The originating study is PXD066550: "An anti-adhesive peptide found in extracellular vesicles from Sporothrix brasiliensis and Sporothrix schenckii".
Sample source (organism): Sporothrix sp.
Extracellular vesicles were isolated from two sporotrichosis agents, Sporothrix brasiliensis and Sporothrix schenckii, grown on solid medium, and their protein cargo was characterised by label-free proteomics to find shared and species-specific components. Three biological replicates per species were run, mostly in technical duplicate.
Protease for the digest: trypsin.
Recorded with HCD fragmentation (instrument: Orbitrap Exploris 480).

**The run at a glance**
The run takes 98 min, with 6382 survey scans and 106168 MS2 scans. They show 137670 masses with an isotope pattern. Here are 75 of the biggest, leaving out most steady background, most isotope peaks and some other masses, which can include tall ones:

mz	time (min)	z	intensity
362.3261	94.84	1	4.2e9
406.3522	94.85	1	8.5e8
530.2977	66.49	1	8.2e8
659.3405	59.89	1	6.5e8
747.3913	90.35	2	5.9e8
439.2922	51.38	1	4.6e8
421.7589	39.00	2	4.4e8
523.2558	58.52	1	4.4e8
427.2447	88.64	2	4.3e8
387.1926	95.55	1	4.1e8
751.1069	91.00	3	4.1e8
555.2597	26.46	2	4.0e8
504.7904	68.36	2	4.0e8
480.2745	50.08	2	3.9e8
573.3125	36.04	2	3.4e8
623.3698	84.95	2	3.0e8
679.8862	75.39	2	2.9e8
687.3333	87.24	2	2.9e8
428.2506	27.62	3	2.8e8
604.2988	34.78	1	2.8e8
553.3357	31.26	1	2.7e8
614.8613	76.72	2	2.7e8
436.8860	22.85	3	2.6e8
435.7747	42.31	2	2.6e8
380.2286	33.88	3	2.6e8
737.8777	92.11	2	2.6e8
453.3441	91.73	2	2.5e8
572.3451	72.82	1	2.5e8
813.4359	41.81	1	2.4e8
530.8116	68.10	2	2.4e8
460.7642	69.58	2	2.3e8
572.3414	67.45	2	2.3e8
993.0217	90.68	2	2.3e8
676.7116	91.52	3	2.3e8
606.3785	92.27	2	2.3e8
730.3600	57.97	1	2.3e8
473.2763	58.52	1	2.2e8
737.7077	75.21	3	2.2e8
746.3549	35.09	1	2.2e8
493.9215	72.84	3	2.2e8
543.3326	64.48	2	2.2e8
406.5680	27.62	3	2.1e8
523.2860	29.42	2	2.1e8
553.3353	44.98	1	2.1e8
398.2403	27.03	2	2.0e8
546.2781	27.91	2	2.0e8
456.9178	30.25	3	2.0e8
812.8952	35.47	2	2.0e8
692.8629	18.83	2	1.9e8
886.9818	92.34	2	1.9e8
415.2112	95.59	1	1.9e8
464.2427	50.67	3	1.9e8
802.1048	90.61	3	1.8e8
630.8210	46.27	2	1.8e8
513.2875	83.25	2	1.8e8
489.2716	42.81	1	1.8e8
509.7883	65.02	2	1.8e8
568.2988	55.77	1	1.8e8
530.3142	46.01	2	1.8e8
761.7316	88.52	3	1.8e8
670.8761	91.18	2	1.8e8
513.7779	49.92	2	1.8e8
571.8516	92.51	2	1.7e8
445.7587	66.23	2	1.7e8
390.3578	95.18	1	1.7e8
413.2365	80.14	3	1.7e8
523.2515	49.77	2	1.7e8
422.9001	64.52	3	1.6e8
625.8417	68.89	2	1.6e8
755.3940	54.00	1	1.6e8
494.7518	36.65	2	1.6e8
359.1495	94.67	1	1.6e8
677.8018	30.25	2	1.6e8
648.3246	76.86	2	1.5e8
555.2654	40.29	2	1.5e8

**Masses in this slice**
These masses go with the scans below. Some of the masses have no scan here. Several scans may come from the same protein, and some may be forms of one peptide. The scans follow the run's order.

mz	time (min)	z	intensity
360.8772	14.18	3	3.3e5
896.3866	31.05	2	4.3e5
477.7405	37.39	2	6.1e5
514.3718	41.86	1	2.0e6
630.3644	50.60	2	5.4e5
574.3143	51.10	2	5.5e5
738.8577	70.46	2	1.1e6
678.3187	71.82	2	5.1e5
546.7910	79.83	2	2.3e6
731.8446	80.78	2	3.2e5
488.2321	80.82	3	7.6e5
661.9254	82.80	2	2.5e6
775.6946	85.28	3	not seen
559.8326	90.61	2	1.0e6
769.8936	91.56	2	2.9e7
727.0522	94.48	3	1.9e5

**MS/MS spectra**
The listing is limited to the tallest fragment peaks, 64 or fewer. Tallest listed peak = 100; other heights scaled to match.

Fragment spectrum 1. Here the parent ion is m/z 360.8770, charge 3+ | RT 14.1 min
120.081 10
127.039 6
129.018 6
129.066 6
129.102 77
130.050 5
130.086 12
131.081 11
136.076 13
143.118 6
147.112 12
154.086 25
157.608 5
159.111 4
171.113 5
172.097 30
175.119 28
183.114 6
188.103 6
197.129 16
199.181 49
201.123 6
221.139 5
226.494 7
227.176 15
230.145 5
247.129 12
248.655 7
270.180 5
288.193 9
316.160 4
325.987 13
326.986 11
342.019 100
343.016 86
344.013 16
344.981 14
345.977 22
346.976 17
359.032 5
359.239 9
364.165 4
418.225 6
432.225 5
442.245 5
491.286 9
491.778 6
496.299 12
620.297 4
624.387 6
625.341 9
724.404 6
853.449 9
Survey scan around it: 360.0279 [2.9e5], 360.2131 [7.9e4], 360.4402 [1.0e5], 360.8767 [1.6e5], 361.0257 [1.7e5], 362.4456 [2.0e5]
Assignments:
175.119  y1 +R
359.239  y3 +IA
496.299  y4 +H
248.655  y4++
625.341  y5 +E
724.404  y6 +V
853.449  y7 +E
491.286  y8++ +K
418.225  y7-H2O++
Proposed peptide: VKEVEHIAR
Estimated confidence: fairly confident

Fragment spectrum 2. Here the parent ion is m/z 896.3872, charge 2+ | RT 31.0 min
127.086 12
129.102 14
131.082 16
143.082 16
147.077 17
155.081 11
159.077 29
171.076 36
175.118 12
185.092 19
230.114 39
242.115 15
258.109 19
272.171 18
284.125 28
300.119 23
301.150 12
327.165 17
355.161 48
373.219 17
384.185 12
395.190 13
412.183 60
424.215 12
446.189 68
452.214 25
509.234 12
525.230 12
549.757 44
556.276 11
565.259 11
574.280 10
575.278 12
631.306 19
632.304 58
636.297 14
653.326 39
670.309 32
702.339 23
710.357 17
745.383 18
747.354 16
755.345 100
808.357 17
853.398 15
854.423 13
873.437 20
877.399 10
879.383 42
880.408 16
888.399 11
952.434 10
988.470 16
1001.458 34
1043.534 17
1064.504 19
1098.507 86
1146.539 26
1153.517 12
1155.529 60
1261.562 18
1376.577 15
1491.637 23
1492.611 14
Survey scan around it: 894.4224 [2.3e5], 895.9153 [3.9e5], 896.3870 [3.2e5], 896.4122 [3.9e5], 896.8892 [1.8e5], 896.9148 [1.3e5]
Assignments:
175.118  y1 +R
272.171  y2 +P
373.219  y3 +T
575.278  y5 +SD
632.304  y6 +G
745.383  y7 +I
873.437  y8 +Q
988.470  y9 +D
1146.539  y11 +GT
1261.562  y12 +D
1376.577  y13 +D
159.077  b2 +SA
230.114  b3 +A
301.150  b4 +A
565.259  y11-NH3++
131.082  a2
258.109  AAD internal
Proposed peptide: SAAADDDGTDQIGSDTPR
Estimated confidence: confident

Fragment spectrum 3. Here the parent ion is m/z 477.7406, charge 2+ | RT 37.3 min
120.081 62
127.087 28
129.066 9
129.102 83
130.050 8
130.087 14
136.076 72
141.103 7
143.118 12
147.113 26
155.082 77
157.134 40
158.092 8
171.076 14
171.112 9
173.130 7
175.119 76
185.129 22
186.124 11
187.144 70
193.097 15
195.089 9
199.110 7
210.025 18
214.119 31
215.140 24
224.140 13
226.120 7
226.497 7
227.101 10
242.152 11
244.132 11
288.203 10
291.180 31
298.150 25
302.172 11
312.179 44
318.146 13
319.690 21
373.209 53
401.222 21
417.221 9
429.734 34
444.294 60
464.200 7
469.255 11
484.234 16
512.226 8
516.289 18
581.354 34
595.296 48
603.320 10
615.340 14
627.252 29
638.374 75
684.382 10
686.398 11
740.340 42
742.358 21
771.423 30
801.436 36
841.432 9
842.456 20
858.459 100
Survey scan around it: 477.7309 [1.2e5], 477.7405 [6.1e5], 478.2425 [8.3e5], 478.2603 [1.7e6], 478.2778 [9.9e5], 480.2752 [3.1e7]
Assignments:
175.119  y1 +R
464.200  y3 +C(cam)E
627.252  y4 +Y
740.340  y5 +L
215.140  b2 +TL
158.092  y1-NH3
187.144  a2
136.076  imm. Y
Proposed peptide: TLLYC(cam)ER
Estimated confidence: tentative

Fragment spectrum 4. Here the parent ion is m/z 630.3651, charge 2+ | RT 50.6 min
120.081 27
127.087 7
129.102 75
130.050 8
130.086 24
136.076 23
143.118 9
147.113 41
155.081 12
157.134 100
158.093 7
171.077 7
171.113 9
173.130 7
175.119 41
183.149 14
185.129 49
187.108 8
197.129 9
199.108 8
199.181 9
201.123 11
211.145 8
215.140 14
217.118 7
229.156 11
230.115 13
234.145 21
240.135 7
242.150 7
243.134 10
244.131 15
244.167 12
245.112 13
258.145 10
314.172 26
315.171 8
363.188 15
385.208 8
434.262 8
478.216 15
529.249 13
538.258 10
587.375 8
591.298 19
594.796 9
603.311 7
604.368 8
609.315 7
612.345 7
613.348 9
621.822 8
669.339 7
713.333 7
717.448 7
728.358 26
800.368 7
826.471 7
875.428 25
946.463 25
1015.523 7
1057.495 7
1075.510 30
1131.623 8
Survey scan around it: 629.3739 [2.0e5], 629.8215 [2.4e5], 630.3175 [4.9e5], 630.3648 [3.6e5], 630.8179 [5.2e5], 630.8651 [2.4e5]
Assignments:
147.113  y1 +K
234.145  y2 +S
434.262  y4 +TV
604.368  y6 +GI
717.448  y7 +I
1131.623  y11
315.171  b3 +KAD
826.471  b8
129.102  y1-H2O
130.086  y1-NH3
217.118  y2-NH3
Proposed peptide: KADDIIGITVSK
Estimated confidence: fairly confident

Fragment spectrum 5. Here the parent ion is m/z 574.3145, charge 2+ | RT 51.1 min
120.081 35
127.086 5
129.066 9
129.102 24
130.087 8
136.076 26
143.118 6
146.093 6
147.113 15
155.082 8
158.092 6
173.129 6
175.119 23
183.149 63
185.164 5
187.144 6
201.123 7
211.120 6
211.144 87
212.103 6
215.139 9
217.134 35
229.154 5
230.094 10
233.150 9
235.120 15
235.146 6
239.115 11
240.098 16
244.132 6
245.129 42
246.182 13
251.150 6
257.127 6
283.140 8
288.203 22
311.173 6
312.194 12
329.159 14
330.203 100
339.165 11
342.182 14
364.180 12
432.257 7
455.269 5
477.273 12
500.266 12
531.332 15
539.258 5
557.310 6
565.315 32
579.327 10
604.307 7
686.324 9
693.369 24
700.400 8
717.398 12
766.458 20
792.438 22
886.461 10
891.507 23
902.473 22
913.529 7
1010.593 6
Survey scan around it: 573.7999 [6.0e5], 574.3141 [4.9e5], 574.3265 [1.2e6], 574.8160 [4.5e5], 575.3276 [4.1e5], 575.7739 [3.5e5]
Assignments:
175.119  y1 +R
432.257  y4 +TVG
579.327  y5 +F
693.369  y6 +N
792.438  y7 +V
891.507  y8 +V
257.127  b2 +QQ
158.092  y1-NH3
239.115  b2-H2O
240.098  b2-NH3
339.165  b3-NH3
565.315  p-H2O++
120.081  imm. F
Proposed peptide: QQVVNFTVGR
Estimated confidence: fairly confident

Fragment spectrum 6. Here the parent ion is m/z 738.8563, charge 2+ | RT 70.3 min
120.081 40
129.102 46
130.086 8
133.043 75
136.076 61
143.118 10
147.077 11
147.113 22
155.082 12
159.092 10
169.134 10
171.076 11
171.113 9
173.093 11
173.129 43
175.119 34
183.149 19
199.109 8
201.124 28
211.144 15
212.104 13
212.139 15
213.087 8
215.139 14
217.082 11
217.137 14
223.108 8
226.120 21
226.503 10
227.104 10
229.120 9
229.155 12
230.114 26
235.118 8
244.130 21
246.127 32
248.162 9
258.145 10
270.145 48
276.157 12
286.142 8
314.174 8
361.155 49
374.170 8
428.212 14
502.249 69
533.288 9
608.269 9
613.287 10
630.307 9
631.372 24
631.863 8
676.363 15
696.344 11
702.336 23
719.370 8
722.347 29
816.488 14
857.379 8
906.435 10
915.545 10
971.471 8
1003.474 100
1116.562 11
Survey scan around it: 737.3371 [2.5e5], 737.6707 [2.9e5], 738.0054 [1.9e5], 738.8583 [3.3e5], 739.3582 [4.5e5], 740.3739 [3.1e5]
Assignments:
147.113  y1 +K
276.157  y2 +E
502.249  y4 +PE
630.307  y5 +Q
906.435  y7 +FE
1003.474  y8 +P
1116.562  y9 +I
201.124  b2 +SL
361.155  b3 +C(cam)
129.102  y1-H2O
130.086  y1-NH3
258.145  y2-H2O
613.287  y5-NH3
173.129  a2
374.170  PFE internal
120.081  imm. F
133.043  imm. C(cam)
Proposed peptide: SLC(cam)IPFEQPEEK
Estimated confidence: confident

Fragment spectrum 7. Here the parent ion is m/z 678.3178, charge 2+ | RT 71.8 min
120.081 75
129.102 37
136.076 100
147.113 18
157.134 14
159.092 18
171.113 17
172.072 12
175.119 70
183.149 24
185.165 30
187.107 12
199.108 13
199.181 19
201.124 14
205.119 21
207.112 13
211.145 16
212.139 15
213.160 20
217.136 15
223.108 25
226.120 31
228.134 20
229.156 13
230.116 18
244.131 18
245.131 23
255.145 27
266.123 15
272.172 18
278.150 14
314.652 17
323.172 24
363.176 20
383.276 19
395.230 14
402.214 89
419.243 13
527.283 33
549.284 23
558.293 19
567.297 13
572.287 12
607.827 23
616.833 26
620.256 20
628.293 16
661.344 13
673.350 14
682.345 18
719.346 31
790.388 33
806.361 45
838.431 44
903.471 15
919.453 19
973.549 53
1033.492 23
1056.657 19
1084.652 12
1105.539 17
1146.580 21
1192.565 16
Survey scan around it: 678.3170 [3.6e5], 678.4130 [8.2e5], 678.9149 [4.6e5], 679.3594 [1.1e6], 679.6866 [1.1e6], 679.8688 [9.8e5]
Assignments:
175.119  y1 +R
572.287  y4 +AYY
719.346  y5 +F
790.388  y6 +A
903.471  y7 +L
1105.539  y9 +SD
1192.565  y10 +S
223.108  a2
120.081  imm. F
136.076  imm. Y
Proposed peptide: YSSDLAFAYYR
Estimated confidence: confident

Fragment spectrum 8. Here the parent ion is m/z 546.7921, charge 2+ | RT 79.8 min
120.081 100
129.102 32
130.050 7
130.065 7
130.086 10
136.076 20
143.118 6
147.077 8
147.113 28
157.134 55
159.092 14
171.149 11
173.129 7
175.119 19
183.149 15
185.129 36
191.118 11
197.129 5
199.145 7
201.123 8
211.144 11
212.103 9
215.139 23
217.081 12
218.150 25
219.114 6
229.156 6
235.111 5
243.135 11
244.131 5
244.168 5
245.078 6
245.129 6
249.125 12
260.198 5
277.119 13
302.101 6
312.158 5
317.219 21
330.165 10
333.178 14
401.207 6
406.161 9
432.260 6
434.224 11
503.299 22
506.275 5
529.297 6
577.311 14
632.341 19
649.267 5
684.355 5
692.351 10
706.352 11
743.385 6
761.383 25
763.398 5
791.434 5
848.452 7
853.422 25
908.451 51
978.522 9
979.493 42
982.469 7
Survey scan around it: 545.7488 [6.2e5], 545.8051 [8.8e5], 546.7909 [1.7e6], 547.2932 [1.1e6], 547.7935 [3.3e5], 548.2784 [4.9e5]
Assignments:
147.113  y1 +K
260.198  y2 +L
317.219  y3 +G
503.299  y4 +W
632.341  y5 +E
761.383  y6 +E
908.451  y7 +F
979.493  y8 +A
185.129  b2 +IA
129.102  y1-H2O
130.086  y1-NH3
157.134  a2
191.118  AF-CO internal
219.114  AF internal
249.125  FE-CO internal
277.119  FE internal
406.161  FEE internal
120.081  imm. F
159.092  imm. W
Proposed peptide: IAFEEWGLK
Estimated confidence: confident

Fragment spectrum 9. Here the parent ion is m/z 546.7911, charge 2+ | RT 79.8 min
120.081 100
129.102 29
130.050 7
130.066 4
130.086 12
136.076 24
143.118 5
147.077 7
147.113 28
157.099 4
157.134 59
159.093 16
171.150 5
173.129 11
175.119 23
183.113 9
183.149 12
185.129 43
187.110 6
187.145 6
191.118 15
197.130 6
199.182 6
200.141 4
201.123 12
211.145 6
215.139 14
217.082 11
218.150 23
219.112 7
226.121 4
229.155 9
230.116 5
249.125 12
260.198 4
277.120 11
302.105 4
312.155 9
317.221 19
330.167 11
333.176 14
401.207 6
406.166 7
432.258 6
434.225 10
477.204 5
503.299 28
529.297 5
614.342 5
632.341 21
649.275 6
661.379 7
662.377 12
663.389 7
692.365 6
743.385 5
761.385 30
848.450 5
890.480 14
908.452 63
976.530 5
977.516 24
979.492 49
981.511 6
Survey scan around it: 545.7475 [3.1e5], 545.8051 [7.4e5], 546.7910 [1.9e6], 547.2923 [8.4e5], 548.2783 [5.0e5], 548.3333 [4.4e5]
Same precursor as scan 8 and at about the same time. Shared peaks include that scan's y1, y2, y3, y4, y5, y6, y7 and y8.
Assignments:
147.113  y1 +K
260.198  y2 +L
317.221  y3 +G
503.299  y4 +W
632.341  y5 +E
761.385  y6 +E
908.452  y7 +F
979.492  y8 +A
185.129  b2 +IA
129.102  y1-H2O
130.086  y1-NH3
157.134  a2
191.118  AF-CO internal
219.112  AF internal
249.125  FE-CO internal
277.120  FE internal
120.081  imm. F
159.093  imm. W
Proposed peptide: IAFEEWGLK
Estimated confidence: confident

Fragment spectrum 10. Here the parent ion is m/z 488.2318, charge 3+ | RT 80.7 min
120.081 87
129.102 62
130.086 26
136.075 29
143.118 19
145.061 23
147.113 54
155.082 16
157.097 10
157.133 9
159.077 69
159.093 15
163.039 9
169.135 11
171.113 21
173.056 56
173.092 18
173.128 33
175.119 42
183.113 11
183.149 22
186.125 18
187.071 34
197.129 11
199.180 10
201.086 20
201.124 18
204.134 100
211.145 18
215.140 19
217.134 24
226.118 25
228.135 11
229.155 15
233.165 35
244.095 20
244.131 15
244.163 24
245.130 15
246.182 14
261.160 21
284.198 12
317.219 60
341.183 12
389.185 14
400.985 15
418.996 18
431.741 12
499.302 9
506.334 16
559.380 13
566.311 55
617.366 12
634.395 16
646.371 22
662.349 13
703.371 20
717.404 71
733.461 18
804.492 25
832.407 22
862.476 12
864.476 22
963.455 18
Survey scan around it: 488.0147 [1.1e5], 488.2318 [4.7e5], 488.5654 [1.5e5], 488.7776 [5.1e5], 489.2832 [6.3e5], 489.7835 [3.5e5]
Assignments:
175.119  y1 +R
566.311  y4 +PFF
703.371  y5 +H
832.407  y6 +E
963.455  y7 +M
187.071  b2 +DA
159.077  a2
120.081  imm. F
Proposed peptide: DAAELMEHPFFR
Estimated confidence: fairly confident

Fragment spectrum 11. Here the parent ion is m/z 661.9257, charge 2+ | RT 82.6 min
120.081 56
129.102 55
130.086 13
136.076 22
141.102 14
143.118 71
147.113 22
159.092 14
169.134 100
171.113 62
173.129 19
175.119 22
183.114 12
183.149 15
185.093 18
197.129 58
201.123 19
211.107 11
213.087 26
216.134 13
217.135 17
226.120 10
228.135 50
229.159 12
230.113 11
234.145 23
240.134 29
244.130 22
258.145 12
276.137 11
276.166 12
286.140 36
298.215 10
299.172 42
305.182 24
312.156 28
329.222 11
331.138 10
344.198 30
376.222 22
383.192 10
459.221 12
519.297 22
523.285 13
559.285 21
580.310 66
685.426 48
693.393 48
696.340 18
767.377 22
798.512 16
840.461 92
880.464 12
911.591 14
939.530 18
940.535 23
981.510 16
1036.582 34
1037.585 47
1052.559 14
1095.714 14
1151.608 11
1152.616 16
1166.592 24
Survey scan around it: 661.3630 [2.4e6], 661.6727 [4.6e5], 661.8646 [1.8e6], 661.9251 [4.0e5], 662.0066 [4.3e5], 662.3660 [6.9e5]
Assignments:
147.113  y1 +K
685.426  y7
798.512  y8 +I
911.591  y9 +L
1095.714  y11 +AI
228.135  b2 +VQ
299.172  b3 +A
129.102  y1-H2O
130.086  y1-NH3
201.123  y2-NH3
211.107  b2-NH3
Proposed peptide: VQAILIPVGLTAK
Estimated confidence: fairly confident
Another precursor seems to contribute: VADPVFLGFAASK [z=2] - b2 171.113, y2 234.145, b3 286.140, y3 305.182, y4 376.222, b4 383.192, y5 523.285, y6 580.310, y7 693.393, y8 840.461, y9 939.530, y10 1036.582, y11 1151.608

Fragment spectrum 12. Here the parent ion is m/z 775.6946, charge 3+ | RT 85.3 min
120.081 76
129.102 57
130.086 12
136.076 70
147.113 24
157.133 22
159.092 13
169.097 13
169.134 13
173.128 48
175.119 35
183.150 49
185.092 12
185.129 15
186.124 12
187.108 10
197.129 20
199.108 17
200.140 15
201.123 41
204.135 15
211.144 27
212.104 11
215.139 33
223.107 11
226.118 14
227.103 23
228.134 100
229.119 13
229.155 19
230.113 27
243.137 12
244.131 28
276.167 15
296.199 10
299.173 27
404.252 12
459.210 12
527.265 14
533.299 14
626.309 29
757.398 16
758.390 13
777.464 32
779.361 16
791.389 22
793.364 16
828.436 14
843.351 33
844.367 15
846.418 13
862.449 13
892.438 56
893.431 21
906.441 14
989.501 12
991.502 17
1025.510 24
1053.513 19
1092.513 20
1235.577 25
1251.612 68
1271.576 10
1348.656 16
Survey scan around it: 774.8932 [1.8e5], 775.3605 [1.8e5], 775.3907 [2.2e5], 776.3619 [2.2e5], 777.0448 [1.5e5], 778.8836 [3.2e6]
Assignments:
147.113  y1 +K
843.351  y7
846.418  b8
1271.576  b11 +YFD
129.102  y1-H2O
130.086  y1-NH3
244.131  y2-H2O
892.438  y8-CH4SO
120.081  imm. F
136.076  imm. Y
Proposed peptide: LKSDTDVSYFDPIFTDAM(ox)DK isolated at M+1
Estimated confidence: tentative

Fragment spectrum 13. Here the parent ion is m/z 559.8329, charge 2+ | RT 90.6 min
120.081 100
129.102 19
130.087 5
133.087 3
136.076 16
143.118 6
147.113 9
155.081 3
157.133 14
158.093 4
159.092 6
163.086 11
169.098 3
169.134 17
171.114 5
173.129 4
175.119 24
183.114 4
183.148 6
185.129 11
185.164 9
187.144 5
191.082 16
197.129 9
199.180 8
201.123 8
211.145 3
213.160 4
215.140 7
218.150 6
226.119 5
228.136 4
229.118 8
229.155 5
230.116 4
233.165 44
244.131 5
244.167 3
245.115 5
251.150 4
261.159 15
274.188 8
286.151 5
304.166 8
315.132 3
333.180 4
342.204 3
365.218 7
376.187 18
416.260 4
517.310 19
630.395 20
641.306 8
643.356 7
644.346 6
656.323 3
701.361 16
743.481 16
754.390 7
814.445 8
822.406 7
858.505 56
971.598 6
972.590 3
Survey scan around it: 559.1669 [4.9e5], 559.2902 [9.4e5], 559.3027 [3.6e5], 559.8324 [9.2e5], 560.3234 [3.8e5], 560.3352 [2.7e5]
Assignments:
175.119  y1 +R
416.260  y3 +LQ
517.310  y4 +T
630.395  y5 +L
743.481  y6 +L
858.505  y7 +D
971.598  y8 +L
261.159  b2 +FL
376.187  b3 +D
158.093  y1-NH3
286.151  y2-NH3
233.165  a2
187.144  LT-CO internal
197.129  LT-H2O internal
201.123  LD-CO internal
215.140  LT internal
229.118  LD internal
342.204  LDL internal
120.081  imm. F
Proposed peptide: FLDLLTLQR
Estimated confidence: confident

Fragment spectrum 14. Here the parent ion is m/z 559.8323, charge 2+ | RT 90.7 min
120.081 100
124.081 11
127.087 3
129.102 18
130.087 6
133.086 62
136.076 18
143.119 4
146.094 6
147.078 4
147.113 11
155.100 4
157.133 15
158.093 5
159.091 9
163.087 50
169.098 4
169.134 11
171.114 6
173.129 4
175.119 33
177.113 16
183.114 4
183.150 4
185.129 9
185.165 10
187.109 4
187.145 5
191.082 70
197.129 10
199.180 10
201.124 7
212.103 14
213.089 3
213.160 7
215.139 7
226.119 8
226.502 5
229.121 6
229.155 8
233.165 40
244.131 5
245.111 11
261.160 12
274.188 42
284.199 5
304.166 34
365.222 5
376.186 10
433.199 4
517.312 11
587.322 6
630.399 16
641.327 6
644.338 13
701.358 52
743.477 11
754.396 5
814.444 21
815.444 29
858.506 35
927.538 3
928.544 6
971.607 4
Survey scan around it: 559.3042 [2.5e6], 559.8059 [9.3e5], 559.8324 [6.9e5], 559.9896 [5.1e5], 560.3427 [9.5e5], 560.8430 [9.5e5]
The same precursor as scan 13 and at about the same time. The peaks in common include scan 13's b2, b3, y1, y4, y5, y6 and y7.
Assignments:
175.119  y1 +R
517.312  y4 +TLQ
630.399  y5 +L
743.477  y6 +L
858.506  y7 +D
261.160  b2 +FL
376.186  b3 +D
158.093  y1-NH3
233.165  a2
120.081  imm. F
Proposed peptide: FLDLLTLQR
Estimated confidence: confident

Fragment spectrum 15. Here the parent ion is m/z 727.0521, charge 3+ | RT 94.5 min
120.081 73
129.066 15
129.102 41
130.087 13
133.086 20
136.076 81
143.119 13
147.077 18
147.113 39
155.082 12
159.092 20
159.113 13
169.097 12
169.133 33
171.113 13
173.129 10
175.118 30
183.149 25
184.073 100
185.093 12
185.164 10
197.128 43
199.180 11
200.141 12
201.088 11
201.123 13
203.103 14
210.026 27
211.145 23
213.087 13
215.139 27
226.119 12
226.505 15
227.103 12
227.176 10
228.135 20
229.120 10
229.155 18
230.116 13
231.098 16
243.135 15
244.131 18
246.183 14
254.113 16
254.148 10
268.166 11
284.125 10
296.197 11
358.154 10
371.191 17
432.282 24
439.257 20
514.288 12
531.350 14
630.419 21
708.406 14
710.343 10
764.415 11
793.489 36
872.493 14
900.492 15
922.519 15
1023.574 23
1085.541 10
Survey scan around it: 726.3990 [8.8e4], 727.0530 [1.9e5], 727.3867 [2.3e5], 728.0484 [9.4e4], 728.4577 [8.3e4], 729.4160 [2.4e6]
Assignments:
147.113  y1 +K
246.183  y2 +V
173.129  y3++ +V
432.282  y4 +S
531.350  y5 +V
630.419  y6 +V
793.489  y7 +Y
922.519  y8 +E
1023.574  y9 +T
371.191  b4
129.102  y1-H2O
130.087  y1-NH3
229.155  y2-NH3
254.113  b3-H2O
708.406  b7-H2O
147.077  a2
244.131  a3
439.257  PVIE internal
136.076  imm. Y
Proposed peptide: SSPVIELTEAETEYVVSVVK
Estimated confidence: confident

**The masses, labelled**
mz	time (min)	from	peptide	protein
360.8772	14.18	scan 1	VKEVEHIAR	ATG11
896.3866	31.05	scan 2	SAAADDDGTDQIGSDTPR	SCH9
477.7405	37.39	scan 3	TLLYC(cam)ER (uncertain)	Mitochondrial K+-H+ exchange-related-domain-containing protein (A0ABP0B892), if the peptide is right
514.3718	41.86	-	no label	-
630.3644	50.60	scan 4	KADDIIGITVSK	proline--tRNA ligase (A0ABP0C7F7)
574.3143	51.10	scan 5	QQVVNFTVGR	Peptidase S59 domain-containing protein (A0ABP0D9M4)
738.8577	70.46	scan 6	SLC(cam)IPFEQPEEK	proline--tRNA ligase (A0ABP0C7F7)
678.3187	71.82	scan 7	YSSDLAFAYYR	Peptidase S59 domain-containing protein (A0ABP0D9M4)
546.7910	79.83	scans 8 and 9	IAFEEWGLK	Mitochondrial K+-H+ exchange-related-domain-containing protein (A0ABP0B892)
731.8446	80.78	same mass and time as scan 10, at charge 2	DAAELMEHPFFR	SCH9
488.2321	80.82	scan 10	DAAELMEHPFFR	SCH9
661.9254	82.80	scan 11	VQAILIPVGLTAK	proline--tRNA ligase (A0ABP0C7F7)
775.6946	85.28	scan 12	LKSDTDVSYFDPIFTDAM(ox)DK isolated at M+1 (uncertain)	SCH9, if the peptide is right
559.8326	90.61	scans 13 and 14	FLDLLTLQR	Peptidase S59 domain-containing protein (A0ABP0D9M4)
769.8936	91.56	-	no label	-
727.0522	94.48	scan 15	SSPVIELTEAETEYVVSVVK	SEC21

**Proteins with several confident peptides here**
- Scans 2 and 10: 2 peptides of Serine/threonine-protein kinase (SCH9, A0ABP0BKR6, Sporothrix eucalyptigena). These scans cover residues 13-30 and 947-958 of its 1109 residues. Scan 12 may belong here too.
- Scans 4, 6 and 11: 3 peptides of proline--tRNA ligase (SEUCBS140593_006749, A0ABP0C7F7, Sporothrix eucalyptigena). These scans cover residues 49-60, 343-355 and 523-534 of its 560 residues.
- Scans 5, 7, 13 and 14: 3 peptides of Peptidase S59 domain-containing protein (SEPCBS57363_000855, A0ABP0D9M4, Sporothrix epigloea). These scans cover residues 930-939, 1891-1899 and 2004-2014 of its 2020 residues.